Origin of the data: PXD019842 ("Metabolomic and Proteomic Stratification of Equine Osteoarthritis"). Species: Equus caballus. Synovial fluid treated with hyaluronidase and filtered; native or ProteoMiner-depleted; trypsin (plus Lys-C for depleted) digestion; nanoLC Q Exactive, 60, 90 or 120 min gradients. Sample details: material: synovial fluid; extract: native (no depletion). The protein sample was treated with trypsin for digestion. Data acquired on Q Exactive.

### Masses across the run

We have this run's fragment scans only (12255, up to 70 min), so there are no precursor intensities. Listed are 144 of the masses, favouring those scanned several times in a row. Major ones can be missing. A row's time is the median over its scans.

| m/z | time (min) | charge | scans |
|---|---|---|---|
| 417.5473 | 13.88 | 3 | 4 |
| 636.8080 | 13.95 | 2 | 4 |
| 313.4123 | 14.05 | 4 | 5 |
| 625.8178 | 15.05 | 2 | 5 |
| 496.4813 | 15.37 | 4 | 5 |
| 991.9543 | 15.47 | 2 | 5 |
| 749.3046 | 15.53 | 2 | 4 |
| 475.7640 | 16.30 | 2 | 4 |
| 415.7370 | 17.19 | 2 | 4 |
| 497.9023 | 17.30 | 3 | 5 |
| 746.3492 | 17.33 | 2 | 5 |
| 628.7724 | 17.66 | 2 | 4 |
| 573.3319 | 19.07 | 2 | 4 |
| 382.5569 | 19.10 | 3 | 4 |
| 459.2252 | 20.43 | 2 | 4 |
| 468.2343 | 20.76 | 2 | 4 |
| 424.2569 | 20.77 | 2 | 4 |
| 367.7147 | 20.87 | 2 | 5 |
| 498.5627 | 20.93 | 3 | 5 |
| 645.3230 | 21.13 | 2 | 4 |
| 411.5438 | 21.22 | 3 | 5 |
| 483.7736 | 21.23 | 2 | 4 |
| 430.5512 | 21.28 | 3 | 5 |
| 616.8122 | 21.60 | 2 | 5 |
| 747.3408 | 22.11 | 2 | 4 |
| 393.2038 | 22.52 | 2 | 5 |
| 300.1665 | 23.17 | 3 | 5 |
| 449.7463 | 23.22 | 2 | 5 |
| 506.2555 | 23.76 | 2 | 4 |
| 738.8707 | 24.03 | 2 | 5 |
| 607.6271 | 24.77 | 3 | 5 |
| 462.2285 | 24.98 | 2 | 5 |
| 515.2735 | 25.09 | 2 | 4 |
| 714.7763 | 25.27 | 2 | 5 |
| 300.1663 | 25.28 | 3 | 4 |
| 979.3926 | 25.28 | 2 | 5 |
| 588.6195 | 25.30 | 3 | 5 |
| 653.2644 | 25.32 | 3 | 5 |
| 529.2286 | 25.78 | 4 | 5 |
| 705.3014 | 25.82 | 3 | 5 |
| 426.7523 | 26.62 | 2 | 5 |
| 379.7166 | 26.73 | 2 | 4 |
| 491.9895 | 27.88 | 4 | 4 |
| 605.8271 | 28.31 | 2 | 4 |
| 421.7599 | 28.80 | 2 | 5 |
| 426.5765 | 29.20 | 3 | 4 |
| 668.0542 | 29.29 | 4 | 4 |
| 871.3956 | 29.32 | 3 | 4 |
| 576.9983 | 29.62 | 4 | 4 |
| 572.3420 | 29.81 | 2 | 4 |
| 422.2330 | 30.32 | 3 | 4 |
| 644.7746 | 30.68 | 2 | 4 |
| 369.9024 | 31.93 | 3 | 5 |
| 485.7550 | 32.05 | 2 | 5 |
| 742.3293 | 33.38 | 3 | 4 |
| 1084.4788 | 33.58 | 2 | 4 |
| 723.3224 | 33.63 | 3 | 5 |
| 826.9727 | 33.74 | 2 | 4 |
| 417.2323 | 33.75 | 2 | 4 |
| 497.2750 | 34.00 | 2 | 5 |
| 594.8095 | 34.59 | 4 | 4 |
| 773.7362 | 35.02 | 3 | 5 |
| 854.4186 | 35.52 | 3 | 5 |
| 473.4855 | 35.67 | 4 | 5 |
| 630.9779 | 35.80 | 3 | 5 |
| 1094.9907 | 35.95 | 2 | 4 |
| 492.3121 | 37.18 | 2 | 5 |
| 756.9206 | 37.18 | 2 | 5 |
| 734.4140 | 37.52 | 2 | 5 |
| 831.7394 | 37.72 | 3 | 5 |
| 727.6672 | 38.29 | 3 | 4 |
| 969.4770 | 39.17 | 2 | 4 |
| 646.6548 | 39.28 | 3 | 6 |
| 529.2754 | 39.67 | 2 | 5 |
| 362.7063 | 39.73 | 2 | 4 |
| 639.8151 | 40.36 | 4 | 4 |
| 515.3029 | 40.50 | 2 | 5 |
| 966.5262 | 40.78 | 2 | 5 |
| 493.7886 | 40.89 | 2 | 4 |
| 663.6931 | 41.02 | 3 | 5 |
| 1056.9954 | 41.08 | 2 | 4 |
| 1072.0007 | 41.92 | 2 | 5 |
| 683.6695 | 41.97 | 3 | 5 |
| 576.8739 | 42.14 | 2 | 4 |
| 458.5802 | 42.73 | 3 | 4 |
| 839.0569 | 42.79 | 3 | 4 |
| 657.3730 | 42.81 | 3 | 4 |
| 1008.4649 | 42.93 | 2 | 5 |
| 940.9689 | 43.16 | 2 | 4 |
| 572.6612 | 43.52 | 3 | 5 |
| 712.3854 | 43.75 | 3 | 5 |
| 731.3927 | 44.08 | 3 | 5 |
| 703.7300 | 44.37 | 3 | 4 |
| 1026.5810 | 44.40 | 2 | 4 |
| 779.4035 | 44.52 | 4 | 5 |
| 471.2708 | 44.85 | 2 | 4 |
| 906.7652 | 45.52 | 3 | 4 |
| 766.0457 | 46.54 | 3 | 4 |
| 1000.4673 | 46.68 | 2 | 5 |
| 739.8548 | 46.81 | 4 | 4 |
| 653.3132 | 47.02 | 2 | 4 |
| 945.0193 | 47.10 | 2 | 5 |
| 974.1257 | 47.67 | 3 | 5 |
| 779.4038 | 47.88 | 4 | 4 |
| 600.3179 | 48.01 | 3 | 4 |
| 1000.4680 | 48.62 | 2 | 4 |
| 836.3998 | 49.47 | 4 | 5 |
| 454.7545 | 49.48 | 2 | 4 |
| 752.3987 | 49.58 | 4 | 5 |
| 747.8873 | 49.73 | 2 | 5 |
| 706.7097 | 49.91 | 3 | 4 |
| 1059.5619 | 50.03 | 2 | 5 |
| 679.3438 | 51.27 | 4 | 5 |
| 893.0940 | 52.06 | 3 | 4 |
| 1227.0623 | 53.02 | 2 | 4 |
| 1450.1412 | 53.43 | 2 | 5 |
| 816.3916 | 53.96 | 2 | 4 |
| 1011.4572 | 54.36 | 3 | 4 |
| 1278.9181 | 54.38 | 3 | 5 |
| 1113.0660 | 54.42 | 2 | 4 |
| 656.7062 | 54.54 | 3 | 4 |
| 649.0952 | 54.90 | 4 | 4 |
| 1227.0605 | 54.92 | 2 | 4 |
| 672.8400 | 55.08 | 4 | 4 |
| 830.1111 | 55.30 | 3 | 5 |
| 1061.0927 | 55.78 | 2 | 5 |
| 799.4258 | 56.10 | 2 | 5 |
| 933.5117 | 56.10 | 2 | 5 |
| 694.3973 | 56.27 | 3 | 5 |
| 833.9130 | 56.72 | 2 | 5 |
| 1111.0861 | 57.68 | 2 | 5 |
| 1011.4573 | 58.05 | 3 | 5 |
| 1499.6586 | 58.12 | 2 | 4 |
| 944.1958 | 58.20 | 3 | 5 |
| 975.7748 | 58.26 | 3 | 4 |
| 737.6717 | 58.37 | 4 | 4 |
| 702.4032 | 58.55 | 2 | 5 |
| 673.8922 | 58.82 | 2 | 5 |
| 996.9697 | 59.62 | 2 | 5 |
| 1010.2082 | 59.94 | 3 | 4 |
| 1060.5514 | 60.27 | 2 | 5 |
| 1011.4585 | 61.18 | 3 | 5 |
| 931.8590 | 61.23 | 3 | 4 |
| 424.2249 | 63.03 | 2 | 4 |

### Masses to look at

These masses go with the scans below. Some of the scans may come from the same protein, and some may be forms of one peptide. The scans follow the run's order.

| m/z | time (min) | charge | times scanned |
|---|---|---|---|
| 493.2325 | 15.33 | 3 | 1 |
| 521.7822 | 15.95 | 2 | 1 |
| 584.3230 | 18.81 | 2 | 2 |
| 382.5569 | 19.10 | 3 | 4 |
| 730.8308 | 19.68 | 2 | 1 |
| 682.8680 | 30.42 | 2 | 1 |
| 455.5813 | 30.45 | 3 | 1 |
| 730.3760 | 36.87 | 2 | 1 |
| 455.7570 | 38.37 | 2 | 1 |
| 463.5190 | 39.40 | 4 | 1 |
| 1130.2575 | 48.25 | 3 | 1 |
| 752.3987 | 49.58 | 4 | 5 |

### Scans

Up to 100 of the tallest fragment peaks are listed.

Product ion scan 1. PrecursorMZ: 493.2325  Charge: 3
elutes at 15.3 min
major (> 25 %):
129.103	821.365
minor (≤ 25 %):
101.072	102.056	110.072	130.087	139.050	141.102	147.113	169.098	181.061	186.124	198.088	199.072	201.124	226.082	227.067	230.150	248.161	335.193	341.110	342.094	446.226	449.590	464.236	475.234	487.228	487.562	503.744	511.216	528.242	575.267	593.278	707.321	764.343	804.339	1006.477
Peptide call: QDDLGKGGNEESTK (99%)
Interpreted peaks: 129.103 is y1-H2O, 821.365 is y8, 186.124 is internal-GK, 147.113 is y1, 130.087 is y1-NH3, 335.193 is y3, 503.744 is y10++, 227.067 is b2-NH3, 341.110 is b3-H2O, 102.056 is immonium E, 342.094 is b3-NH3, 248.161 is y2, 101.072 is a1, 487.562 is p-H2O+++ iso1, 475.234 is y9++, 464.236 is y4, 511.216 is b5-H2O, 804.339 is y8-NH3, 226.082 is b2-H2O, 593.278 is y5, 487.228 is p-H2O+++, 446.226 is y4-H2O, 575.267 is y5-H2O, 230.150 is y2-H2O, 1006.477 is y10, 764.343 is y7, 707.321 is y6

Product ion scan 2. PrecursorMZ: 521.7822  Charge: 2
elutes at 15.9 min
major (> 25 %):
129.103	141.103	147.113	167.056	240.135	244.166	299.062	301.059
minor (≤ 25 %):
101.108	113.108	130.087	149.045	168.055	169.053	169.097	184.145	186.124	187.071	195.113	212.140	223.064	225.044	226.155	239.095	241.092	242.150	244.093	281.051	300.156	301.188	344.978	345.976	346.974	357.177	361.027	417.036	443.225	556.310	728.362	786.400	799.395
Peptide call: ADLQDGKAPK (99%)
Interpreted peaks: 244.166 is y2, 129.103 is y1-H2O, 147.113 is y1, 226.155 is y2-H2O, 130.087 is y1-NH3, 799.395 is b8, 728.362 is b7, 101.108 is immonium K, 357.177 is internal-DLQ, 187.071 is b2, 300.156 is b3, 242.150 is y5-NH3++

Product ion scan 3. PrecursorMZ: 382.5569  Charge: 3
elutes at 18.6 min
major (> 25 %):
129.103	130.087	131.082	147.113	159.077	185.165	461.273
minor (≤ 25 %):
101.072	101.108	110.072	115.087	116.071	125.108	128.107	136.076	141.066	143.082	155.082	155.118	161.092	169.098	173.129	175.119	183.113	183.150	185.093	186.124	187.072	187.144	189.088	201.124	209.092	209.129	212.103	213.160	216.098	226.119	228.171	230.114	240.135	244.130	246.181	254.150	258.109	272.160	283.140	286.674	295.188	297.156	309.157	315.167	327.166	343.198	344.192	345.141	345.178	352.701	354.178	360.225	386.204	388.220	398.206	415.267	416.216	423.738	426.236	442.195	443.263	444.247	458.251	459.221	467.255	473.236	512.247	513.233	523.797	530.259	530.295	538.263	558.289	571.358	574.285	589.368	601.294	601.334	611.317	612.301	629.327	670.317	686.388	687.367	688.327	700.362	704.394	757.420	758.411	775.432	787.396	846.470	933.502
Peptide call: VLSAADKTNVK (99%)
Interpreted peaks: 131.082 is internal-SA-CO, 185.165 is a2, 159.077 is internal-SA, 129.103 is y1-H2O, 147.113 is y1, 130.087 is y1-NH3, 461.273 is y4, 775.432 is y7, 388.220 is y7++, 704.394 is y6, 589.368 is y5, 183.113 is internal-LS-H2O, 423.738 is y8++, 467.255 is y9++, 173.129 is internal-LS-CO, 216.098 is internal-TN, 360.225 is y3, 315.167 is internal-ADK, 201.124 is internal-LS, 244.130 is internal-DK, 213.160 is b2, 254.150 is internal-LSA-H2O, 115.087 is internal-AA-CO, 846.470 is y8, 246.181 is y2, 143.082 is internal-AA, 230.114 is internal-SAA, 352.701 is y6++, 933.502 is y9, 443.263 is y4-H2O, 345.141 is internal-SAAD, 343.198 is b7++, 295.188 is y5++, 327.166 is internal-DKT-H2O, 141.066 is internal-SA-H2O, 687.367 is y6-NH3, 523.797 is y10++, 286.674 is y5-NH3++, 187.072 is internal-AD, 571.358 is y5-H2O, 444.247 is y4-NH3, 459.221 is internal-DKTN, 416.216 is internal-ADKT, 686.388 is y6-H2O, 757.420 is y7-H2O, 386.204 is internal-AADK, 758.411 is y7-NH3, 344.192 is internal-KTN, 101.108 is immonium K, 212.103 is internal-SAA-H2O, 458.251 is y9-H2O++, 345.178 is internal-DKT, 258.109 is internal-AAD, 228.171 is y2-H2O, 272.160 is internal-LSA

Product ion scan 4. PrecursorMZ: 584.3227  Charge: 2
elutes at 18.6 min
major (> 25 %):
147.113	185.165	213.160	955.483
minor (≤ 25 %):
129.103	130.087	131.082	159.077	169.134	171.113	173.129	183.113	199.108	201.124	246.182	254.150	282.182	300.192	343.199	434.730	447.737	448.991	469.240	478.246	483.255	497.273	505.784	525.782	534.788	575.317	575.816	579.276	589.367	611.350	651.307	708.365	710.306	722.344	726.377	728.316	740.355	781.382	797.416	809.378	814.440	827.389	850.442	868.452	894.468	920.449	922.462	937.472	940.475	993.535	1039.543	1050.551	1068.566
Against scan 3, this peptide measures about 21.98 Da heavier. The peaks in common include that scan's b2, y1, y2 and y5. Shifted by that mass, divided by the ion's charge: scan 3's y6 to 726.377, y7 to 797.416, y8 to 868.452, y8++ to 434.730, y9 to 955.483.
Peptide call: VLSAADKTNVK with a sodium ion in place of a proton (+21.982 Da); the site is not settled (90%)
Interpreted peaks: 185.165 is a2, 955.483 is y9, 213.160 is b2, 147.113 is y1, 129.103 is y1-H2O, 130.087 is y1-NH3, 534.788 is y10++, 1068.566 is y10, 478.246 is y9++, 797.416 is y7, 868.452 is y8, 922.462 is b9, 937.472 is y9-H2O, 579.276 is b6, 246.182 is y2, 726.377 is y6, 894.468 is a9, 300.192 is b3, 131.082 is internal-SA-CO, 589.367 is y5, 469.240 is y9-H2O++, 159.077 is internal-SA, 525.782 is y10-H2O++, 201.124 is internal-LS, 173.129 is internal-LS-CO, 575.816 is p-H2O++ iso1, 282.182 is b3-H2O, 850.442 is y8-H2O, 1050.551 is y10-H2O, 575.317 is p-H2O++, 708.365 is y6-H2O, 434.730 is y8++, 343.199 is y3-NH3, 183.113 is internal-LS-H2O

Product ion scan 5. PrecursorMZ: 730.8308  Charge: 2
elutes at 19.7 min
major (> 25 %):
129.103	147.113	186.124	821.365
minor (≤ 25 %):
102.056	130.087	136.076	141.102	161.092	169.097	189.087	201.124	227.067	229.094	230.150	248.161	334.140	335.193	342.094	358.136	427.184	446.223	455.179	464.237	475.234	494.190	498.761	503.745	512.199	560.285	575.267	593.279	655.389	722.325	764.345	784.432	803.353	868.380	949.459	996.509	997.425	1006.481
Against scan 1, this peptide measures about 17.03 Da lighter. Shared peaks include that scan's y3, y4, y5, y7, y8, y9++, y10 and y10++.
Peptide call: [Gln->pyro-Glu]-QDDLGKGGNEESTK (99%)
Interpreted peaks: 129.103 is y1-H2O, 821.365 is y8, 186.124 is internal-GK, 147.113 is y1, 335.193 is y3, 130.087 is y1-NH3, 1006.481 is y10, 248.161 is y2, 342.094 is b3, 503.745 is y10++, 427.184 is a4, 102.056 is immonium E, 560.285 is y11++, 764.345 is y7, 464.237 is y4, 455.179 is b4, 949.459 is y9, 512.199 is b5, 189.087 is internal-ST, 593.279 is y5, 803.353 is y8-H2O, 230.150 is y2-H2O, 475.234 is y9++, 358.136 is internal-GGNE, 868.380 is b9, 229.094 is internal-GGN, 446.223 is y4-H2O, 997.425 is b10, 494.190 is b5-H2O, 161.092 is internal-ST-CO, 575.267 is y5-H2O, 227.067 is b2

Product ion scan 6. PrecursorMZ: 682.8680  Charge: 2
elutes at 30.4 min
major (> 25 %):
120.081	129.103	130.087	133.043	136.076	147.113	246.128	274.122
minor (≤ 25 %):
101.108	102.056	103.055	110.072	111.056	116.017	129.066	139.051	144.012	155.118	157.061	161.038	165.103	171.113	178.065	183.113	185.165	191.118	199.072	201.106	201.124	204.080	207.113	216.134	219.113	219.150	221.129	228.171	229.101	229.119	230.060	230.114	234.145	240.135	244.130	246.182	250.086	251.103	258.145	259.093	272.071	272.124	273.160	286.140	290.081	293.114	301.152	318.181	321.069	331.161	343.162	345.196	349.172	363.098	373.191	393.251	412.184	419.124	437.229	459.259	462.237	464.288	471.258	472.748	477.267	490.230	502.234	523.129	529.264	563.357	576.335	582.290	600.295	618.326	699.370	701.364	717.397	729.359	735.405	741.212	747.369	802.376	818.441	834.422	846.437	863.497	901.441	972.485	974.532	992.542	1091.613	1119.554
Peptide call: C[Carbamidomethyl]LVEKGDVAFVK (99%)
Interpreted peaks: 246.128 is a2, 120.081 is immonium F, 129.103 is y1-H2O, 274.122 is b2, 133.043 is a1, 147.113 is y1, 130.087 is y1-NH3, 373.191 is b3, 246.182 is y2, 240.135 is internal-EK-H2O, 735.405 is y7, 102.056 is immonium E, 992.542 is y9, 1091.613 is y10, 863.497 is y8, 464.288 is y4, 393.251 is y3, 972.485 is b9, 563.357 is y5, 802.376 is b7, 343.162 is internal-GDVA, 272.124 is internal-GDV, 502.234 is b4, 228.171 is y2-H2O, 345.196 is a3, 318.181 is internal-VAF, 229.119 is internal-VE, 901.441 is b8, 1119.554 is b10, 717.397 is y7-H2O, 201.124 is internal-VE-CO, 258.145 is internal-EK, 219.113 is internal-AF, 286.140 is internal-DVA, 171.113 is internal-VA, 191.118 is internal-AF-CO, 101.108 is immonium K, 974.532 is y9-H2O, 301.152 is internal-KGD

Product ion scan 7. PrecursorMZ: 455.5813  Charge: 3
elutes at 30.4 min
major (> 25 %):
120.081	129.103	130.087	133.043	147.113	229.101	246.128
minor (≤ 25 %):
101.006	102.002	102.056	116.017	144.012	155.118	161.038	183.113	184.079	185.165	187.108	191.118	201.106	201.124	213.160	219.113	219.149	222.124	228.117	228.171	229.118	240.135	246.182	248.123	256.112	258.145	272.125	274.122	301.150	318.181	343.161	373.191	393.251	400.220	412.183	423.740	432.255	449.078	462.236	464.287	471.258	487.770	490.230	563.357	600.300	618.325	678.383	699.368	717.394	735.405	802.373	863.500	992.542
The same neutral mass as scan 6, at another charge and at about the same time. The peaks in common include that scan's y1, y2, y3, y4, y5, y7, y8 and y9.
Peptide call: C[Carbamidomethyl]LVEKGDVAFVK (99%)
Interpreted peaks: 246.128 is a2, 129.103 is y1-H2O, 120.081 is immonium F, 133.043 is a1, 147.113 is y1, 130.087 is y1-NH3, 246.182 is y2, 735.405 is y7, 274.122 is b2, 240.135 is internal-EK-H2O, 201.124 is internal-VE-CO, 185.165 is internal-LV-CO, 464.287 is y4, 863.500 is y8, 343.161 is internal-GDVA, 219.113 is internal-AF, 229.118 is internal-VE, 272.125 is internal-GDV, 373.191 is b3, 393.251 is y3, 432.255 is y8++, 487.770 is y9-H2O++, 102.056 is immonium E, 318.181 is internal-VAF, 563.357 is y5, 191.118 is internal-AF-CO, 423.740 is y8-NH3++, 992.542 is y9, 258.145 is internal-EK, 213.160 is internal-LV, 301.150 is internal-KGD, 802.373 is b7, 228.171 is y2-H2O, 717.394 is y7-H2O, 678.383 is y6, 400.220 is internal-KGDV, 256.112 is b2-H2O

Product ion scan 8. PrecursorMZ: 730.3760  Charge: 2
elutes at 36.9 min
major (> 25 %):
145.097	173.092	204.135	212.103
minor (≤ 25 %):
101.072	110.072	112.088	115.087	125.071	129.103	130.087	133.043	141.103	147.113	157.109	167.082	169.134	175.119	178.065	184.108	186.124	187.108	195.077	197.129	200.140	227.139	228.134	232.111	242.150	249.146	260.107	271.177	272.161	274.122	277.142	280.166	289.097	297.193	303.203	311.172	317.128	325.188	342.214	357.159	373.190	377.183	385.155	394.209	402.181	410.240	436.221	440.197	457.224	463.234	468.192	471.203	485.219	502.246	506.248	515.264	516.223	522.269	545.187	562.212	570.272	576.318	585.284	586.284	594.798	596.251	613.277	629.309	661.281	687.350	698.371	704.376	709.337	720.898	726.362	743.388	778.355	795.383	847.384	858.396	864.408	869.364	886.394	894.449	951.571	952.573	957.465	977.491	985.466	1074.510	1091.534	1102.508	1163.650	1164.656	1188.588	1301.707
Peptide call: TAVPNLC[Carbamidomethyl]QLC[Carbamidomethyl]VGK (99%)
Interpreted peaks: 173.092 is b2, 145.097 is a2, 212.103 is internal-PN, 204.135 is y2, 1188.588 is y10, 463.234 is y4, 325.188 is internal-PNL, 864.408 is y7, 977.491 is y8, 402.181 is internal-LC[Carbamidomethyl]Q, 594.798 is y10++, 576.318 is y5, 303.203 is y3, 129.103 is y1-H2O, 1091.534 is y9, 133.043 is immonium C(cam), 704.376 is y6, 184.108 is internal-PN-CO, 726.362 is internal-PNLC[Carbamidomethyl]QL, 485.219 is internal-PNLC[Carbamidomethyl], 289.097 is internal-C[Carbamidomethyl]Q, 613.277 is internal-PNLC[Carbamidomethyl]Q, 101.072 is immonium Q, 147.113 is y1, 272.161 is b3, 186.124 is y2-H2O, 687.350 is y6-NH3, 274.122 is internal-LC[Carbamidomethyl], 130.087 is y1-NH3, 562.212 is internal-C[Carbamidomethyl]QLC[Carbamidomethyl], 200.140 is internal-NL-CO, 232.111 is internal-C[Carbamidomethyl]V-CO, 1074.510 is y9-NH3, 586.284 is y10-NH3++, 311.172 is internal-VPN, 197.129 is internal-VP, 169.134 is internal-VP-CO, 187.108 is y2-NH3, 516.223 is internal-NLC[Carbamidomethyl]Q, 847.384 is y7-NH3, 515.264 is internal-LC[Carbamidomethyl]QL, 373.190 is internal-LC[Carbamidomethyl]V, 228.134 is internal-NL, 260.107 is internal-C[Carbamidomethyl]V, 317.128 is internal-C[Carbamidomethyl]VG, 242.150 is internal-QL

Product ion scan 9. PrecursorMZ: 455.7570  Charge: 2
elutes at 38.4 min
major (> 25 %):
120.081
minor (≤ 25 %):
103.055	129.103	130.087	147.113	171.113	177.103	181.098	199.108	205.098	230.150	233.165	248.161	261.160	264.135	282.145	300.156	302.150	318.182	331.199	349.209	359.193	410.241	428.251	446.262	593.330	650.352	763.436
Peptide call: FLGFPTTK (99%)
Interpreted peaks: 120.081 is immonium F, 446.262 is y4, 233.165 is a2, 248.161 is y2, 650.352 is y6, 428.251 is y4-H2O, 282.145 is internal-PTT-H2O, 199.108 is internal-PT, 129.103 is y1-H2O, 230.150 is y2-H2O, 181.098 is internal-PT-H2O, 147.113 is y1, 349.209 is y3, 171.113 is internal-LG, 261.160 is b2, 763.436 is y7, 130.087 is y1-NH3, 318.182 is b3, 300.156 is internal-PTT, 177.103 is internal-GF-CO, 593.330 is y5, 205.098 is internal-GF, 302.150 is internal-GFP, 331.199 is y3-H2O

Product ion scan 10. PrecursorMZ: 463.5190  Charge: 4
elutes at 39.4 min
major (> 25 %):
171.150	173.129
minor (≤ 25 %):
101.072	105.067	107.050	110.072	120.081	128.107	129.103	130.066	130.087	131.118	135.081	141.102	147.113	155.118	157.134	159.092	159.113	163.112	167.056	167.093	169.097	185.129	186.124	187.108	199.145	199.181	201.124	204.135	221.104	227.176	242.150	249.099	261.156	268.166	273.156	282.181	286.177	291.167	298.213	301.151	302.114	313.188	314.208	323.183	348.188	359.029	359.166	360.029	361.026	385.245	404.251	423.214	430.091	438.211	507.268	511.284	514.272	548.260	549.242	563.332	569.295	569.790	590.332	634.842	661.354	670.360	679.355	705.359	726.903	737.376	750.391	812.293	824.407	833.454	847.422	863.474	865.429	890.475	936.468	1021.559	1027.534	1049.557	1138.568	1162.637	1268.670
Peptide call: VVSILAIQH[Carbamidomethyl]KDWLSGK (50%); alternatively VVSILAIQHK[Carbamidomethyl]DWLSGK (20%); alternatively another sequence or form (30%)
Same sequence; the site is what is uncertain.
Interpreted peaks (best match): 171.150 is a2, 291.167 is y3, 129.103 is y1-H2O, 204.135 is y2, 130.087 is y1-NH3, 199.145 is b2, 110.072 is immonium H, 147.113 is y1, 726.903 is y12++, 1027.534 is y8, 159.092 is immonium W, 670.360 is y11++, 314.208 is internal-SIL, 514.272 is y8++, 101.072 is immonium Q, 569.790 is y9-NH3++, 186.124 is y2-H2O, 187.108 is y2-NH3, 569.295 is y9-H2O++, 705.359 is y6, 404.251 is y4, 590.332 is y5, 634.842 is y10++, 298.213 is internal-ILA, 1138.568 is y9-NH3, 833.454 is y7, 438.211 is internal-H[Carbamidomethyl]KD, 273.156 is y3-H2O, 268.166 is b3-H2O, 385.245 is internal-SILA, 661.354 is y11-H2O++, 313.188 is internal-AIQ, 507.268 is internal-AIQH[Carbamidomethyl], 1268.670 is y10, 286.177 is b3

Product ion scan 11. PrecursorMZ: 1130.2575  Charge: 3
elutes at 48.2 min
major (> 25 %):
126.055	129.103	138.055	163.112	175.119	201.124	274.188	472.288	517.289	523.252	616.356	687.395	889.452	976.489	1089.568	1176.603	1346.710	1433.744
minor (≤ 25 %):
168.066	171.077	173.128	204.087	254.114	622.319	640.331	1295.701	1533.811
Peptide call: ESGPGLVKPSQTLSLTC[Carbamidomethyl]TVSGLSLSSN[Deamidated]AVGWVR (90%)
Interpreted peaks: 1433.744 is y14, 1176.603 is y11, 976.489 is y9, 517.289 is y4, 175.119 is y1, 1346.710 is y13, 687.395 is y6, 1089.568 is y10, 201.124 is internal-LS, 274.188 is y2, 523.252 is b6-H2O, 889.452 is y8, 616.356 is y5, 173.128 is internal-LS-CO, 622.319 is b7-H2O, 640.331 is b7

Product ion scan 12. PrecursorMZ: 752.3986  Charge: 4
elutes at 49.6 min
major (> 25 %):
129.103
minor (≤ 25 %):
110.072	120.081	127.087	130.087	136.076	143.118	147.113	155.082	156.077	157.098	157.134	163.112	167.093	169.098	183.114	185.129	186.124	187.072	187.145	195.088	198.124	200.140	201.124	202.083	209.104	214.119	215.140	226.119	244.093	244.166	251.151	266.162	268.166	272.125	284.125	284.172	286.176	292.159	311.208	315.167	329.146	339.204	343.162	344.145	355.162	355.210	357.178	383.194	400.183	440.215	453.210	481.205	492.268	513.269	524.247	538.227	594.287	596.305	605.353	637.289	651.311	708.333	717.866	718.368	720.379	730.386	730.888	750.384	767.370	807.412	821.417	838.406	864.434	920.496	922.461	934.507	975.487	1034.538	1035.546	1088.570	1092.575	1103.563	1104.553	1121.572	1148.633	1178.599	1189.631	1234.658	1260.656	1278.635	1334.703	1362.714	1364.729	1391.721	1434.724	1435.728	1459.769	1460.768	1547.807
Peptide call: [Carbamidomethyl]-VGDALTLAVGHLDDLPGALSNLSDLHAHK (85%); alternatively another sequence or form (15%)
Interpreted peaks: 129.103 is a1, 226.119 is internal-PGA, 110.072 is immonium H, 155.082 is internal-PG, 329.146 is b3, 400.183 is b4, 1121.572 is y10, 807.412 is y7, 214.119 is b2, 244.093 is internal-GDA, 284.172 is y2, 355.210 is y3, 605.353 is y5, 492.268 is y4, 209.104 is internal-HA, 215.140 is internal-LT, 1034.538 is y9, 266.162 is y2-H2O, 186.124 is a2, 315.167 is internal-LSN, 187.145 is internal-LT-CO, 202.083 is internal-SN, 920.496 is y8, 596.305 is b6-H2O, 1460.768 is y14 iso1, 1459.769 is y14, 127.087 is internal-PG-CO, 157.134 is internal-AL-CO, 286.176 is internal-ALT, 147.113 is y1, 339.204 is internal-LPGA, 718.368 is b14++ iso1, 167.093 is internal-GH-CO, 730.888 is y14++ iso1, 717.866 is b14++, 185.129 is internal-AL, 1234.658 is y11, 1547.807 is b15, 157.098 is b1, 1104.553 is y10-NH3, 195.088 is internal-GH, 730.386 is y14++, 130.087 is y1-NH3, 720.379 is y6, 513.269 is b5, 268.166 is internal-LPG, 453.210 is internal-SDLH, 1362.714 is y13, 481.205 is internal-HLDD, 934.507 is b19-H2O++, 357.178 is internal-GDAL, 201.124 is internal-LS, 251.151 is internal-HL, 383.194 is internal-DLPG, 1435.728 is b14 iso1, 183.114 is internal-LS-H2O, 344.145 is internal-LDD, 1103.563 is y10-H2O, 187.072 is internal-DA, 1434.724 is b14

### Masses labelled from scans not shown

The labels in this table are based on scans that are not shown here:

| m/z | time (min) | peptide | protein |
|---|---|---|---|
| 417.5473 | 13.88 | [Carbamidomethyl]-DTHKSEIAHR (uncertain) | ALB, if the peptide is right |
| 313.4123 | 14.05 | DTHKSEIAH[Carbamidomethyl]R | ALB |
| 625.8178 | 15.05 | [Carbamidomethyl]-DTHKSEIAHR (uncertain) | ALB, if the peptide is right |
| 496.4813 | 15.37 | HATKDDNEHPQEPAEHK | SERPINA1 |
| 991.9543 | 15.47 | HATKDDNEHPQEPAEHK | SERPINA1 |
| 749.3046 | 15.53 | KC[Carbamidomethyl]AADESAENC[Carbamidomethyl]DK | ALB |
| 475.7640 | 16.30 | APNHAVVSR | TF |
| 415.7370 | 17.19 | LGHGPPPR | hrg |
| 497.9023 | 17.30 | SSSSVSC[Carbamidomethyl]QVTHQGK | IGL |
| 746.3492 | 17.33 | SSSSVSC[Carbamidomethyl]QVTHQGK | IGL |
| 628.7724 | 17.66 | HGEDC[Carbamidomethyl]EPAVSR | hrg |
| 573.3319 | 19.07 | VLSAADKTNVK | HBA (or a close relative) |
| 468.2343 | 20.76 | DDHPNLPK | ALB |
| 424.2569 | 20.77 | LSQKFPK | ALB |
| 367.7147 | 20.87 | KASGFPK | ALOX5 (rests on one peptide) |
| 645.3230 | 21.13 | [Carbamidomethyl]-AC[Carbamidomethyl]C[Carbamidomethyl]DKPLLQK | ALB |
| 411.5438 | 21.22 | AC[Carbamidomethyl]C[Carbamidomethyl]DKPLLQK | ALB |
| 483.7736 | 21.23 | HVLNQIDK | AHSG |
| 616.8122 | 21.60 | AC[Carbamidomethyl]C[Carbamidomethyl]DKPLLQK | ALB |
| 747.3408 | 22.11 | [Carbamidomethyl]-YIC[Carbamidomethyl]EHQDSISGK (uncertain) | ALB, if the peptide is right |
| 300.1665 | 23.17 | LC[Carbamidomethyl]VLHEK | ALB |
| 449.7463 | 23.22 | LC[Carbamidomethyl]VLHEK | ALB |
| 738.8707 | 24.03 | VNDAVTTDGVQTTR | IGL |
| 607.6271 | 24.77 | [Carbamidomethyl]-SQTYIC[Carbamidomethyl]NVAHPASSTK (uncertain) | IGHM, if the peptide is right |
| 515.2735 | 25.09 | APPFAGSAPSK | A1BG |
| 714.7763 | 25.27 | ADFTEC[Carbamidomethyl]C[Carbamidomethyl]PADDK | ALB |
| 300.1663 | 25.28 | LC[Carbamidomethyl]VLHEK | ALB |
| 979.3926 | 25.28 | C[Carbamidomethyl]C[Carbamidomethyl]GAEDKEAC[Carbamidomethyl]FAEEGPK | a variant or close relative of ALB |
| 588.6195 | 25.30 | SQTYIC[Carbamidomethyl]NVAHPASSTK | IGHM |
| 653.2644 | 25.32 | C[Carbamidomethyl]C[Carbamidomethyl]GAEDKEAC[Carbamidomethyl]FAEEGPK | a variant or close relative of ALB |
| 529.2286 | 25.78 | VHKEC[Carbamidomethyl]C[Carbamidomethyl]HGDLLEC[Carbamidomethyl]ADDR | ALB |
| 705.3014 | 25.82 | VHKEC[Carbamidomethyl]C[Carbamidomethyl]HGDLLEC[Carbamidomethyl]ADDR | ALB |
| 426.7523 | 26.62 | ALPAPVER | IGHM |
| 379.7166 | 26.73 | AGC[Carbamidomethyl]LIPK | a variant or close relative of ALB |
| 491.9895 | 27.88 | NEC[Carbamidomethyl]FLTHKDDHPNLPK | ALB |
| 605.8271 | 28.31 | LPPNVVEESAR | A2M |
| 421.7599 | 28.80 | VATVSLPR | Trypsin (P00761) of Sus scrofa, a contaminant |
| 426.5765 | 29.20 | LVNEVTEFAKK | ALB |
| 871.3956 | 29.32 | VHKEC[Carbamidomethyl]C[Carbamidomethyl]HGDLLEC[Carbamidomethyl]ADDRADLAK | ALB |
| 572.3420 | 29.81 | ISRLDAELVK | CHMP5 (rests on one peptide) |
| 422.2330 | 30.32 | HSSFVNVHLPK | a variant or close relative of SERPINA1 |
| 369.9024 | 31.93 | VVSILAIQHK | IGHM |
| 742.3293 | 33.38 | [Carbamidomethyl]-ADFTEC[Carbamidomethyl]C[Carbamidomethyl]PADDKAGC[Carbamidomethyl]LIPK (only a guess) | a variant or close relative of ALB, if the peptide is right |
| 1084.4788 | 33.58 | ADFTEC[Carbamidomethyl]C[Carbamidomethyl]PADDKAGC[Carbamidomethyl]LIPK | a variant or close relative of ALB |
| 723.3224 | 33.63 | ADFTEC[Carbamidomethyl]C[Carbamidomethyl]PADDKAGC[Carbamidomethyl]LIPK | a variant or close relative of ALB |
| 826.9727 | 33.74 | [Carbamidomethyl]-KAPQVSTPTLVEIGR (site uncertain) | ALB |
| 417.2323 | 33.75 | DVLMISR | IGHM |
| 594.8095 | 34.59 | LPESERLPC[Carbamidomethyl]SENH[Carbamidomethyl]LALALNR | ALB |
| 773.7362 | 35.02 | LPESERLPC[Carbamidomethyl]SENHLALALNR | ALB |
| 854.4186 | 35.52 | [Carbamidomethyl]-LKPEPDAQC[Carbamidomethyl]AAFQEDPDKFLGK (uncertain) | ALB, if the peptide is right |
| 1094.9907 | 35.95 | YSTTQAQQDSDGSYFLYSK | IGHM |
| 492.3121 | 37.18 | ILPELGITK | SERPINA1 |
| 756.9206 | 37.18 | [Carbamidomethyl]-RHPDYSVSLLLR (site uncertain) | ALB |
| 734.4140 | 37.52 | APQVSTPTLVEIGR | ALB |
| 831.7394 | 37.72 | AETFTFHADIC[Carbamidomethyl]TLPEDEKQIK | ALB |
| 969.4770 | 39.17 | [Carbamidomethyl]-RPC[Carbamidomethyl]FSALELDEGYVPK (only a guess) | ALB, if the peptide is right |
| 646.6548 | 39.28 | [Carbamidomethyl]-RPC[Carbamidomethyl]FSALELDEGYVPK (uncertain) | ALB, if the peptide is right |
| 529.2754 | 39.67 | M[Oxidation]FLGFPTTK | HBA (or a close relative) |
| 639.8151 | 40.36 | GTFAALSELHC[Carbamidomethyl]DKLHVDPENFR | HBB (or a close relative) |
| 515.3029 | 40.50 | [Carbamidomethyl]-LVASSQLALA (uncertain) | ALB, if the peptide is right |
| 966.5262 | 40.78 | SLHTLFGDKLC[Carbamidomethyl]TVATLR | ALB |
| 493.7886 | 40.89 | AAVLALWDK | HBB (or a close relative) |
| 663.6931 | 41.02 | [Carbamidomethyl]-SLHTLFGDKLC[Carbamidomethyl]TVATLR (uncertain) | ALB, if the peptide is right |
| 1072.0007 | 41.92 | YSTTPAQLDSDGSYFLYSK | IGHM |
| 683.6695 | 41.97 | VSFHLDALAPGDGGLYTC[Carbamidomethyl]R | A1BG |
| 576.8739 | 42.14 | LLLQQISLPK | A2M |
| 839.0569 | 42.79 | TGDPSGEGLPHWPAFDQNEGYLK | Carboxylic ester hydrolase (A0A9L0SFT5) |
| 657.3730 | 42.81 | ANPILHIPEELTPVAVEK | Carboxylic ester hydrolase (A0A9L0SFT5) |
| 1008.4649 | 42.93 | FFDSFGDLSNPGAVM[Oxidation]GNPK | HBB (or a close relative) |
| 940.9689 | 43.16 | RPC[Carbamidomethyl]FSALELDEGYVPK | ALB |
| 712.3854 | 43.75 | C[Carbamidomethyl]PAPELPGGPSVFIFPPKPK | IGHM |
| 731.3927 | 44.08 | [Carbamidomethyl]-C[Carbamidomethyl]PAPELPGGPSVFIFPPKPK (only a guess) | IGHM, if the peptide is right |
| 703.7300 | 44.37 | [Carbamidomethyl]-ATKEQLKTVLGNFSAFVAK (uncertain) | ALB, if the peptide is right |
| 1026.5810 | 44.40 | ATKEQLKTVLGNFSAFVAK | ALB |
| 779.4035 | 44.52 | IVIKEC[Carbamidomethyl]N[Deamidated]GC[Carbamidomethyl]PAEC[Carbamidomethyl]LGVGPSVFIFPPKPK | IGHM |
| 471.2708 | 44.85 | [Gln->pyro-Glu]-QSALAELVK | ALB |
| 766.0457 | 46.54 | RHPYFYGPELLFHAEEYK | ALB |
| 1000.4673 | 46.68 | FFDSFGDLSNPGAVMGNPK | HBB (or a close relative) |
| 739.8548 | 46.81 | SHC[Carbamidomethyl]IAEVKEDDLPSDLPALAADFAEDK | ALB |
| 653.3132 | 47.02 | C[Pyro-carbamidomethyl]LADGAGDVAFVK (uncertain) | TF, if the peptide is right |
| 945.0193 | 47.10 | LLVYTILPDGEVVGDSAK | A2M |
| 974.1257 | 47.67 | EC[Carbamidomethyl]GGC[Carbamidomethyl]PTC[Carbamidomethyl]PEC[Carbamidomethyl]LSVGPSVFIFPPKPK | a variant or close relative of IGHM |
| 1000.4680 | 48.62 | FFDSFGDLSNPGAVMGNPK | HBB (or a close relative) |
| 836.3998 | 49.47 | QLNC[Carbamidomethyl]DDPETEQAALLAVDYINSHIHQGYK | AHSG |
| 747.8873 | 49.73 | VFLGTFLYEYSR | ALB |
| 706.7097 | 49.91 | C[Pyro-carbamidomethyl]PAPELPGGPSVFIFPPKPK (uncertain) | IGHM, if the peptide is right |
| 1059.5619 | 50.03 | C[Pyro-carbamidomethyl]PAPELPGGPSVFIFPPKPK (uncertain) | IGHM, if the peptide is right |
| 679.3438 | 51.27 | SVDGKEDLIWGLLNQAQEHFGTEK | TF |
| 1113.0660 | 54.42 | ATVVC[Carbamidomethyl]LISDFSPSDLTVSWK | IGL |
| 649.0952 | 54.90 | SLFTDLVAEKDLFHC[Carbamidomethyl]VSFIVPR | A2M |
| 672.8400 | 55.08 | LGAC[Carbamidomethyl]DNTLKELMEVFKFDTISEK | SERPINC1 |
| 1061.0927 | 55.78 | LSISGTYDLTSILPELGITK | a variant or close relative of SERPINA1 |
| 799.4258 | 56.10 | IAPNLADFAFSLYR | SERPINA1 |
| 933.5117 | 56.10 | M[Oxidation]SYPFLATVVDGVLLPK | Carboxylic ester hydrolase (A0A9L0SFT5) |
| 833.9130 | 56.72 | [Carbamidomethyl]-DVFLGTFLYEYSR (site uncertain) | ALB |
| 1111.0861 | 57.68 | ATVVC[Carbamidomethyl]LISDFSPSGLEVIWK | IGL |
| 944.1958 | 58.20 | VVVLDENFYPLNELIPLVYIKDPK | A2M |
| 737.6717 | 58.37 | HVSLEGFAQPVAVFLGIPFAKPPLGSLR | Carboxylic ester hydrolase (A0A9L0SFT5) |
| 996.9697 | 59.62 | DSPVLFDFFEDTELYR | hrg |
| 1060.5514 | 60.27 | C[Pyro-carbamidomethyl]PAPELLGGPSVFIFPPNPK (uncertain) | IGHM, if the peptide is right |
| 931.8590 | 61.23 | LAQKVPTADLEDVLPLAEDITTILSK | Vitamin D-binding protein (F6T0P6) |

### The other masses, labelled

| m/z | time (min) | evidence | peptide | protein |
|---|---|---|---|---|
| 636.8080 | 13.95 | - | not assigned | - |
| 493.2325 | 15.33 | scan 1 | QDDLGKGGNEESTK | SOD1 |
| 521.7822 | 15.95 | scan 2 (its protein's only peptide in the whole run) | ADLQDGKAPK | CCDC196 (rests on one peptide) |
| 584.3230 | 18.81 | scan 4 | VLSAADKTNVK with a sodium ion in place of a proton (+21.982 Da); the site is not settled | HBA (or a close relative) |
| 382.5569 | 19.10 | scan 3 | VLSAADKTNVK | HBA (or a close relative) |
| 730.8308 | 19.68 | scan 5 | [Gln->pyro-Glu]-QDDLGKGGNEESTK | SOD1 |
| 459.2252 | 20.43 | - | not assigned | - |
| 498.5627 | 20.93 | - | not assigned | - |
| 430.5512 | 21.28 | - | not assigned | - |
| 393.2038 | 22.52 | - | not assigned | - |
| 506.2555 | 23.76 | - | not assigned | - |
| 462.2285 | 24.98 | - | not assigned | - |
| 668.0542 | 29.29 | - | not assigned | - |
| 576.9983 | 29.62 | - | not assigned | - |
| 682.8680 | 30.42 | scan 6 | C[Carbamidomethyl]LVEKGDVAFVK | TF |
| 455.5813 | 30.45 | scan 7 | C[Carbamidomethyl]LVEKGDVAFVK | TF |
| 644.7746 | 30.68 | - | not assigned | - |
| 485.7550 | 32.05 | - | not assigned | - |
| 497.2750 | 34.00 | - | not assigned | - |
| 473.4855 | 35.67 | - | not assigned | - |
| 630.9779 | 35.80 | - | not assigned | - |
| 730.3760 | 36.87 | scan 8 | TAVPNLC[Carbamidomethyl]QLC[Carbamidomethyl]VGK | TF |
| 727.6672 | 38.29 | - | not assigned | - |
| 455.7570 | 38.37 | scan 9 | FLGFPTTK | HBA (or a close relative) |
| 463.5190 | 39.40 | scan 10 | VVSILAIQH[Carbamidomethyl]KDWLSGK (uncertain) | IGHM, if the peptide is right |
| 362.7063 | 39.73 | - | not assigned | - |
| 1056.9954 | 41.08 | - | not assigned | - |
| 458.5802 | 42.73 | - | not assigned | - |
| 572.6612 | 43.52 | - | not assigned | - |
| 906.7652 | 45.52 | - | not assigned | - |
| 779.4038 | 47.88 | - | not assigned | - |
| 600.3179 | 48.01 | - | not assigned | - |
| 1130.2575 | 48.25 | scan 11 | ESGPGLVKPSQTLSLTC[Carbamidomethyl]TVSGLSLSSN[Deamidated]AVGWVR | a variant or close relative of IGHM |
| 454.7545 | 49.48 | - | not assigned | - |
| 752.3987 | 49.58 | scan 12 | [Carbamidomethyl]-VGDALTLAVGHLDDLPGALSNLSDLHAHK | HBA (or a close relative) |
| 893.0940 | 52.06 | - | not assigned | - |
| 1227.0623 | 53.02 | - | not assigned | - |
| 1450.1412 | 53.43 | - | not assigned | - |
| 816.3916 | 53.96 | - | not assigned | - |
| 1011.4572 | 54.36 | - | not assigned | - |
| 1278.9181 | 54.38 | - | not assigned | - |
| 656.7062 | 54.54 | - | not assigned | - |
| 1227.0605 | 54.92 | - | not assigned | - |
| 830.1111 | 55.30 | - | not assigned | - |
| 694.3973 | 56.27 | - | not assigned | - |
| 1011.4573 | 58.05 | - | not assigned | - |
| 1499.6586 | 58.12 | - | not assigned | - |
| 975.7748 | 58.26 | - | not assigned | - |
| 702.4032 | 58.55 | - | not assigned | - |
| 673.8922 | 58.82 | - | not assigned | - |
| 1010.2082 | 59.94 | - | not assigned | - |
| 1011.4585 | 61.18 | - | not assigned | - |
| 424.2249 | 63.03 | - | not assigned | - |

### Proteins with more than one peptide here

- Scans 3, 4, 9 and 12: 3 peptides of Hemoglobin subunit alpha (HBA, P01958). These scans cover residues 2-12, 34-41 and 63-91 of its 142 residues.
- Scans 6, 7 and 8: 2 peptides of Serotransferrin (TF, P27425). These scans cover residues 181-193 and 550-561 of its 706 residues.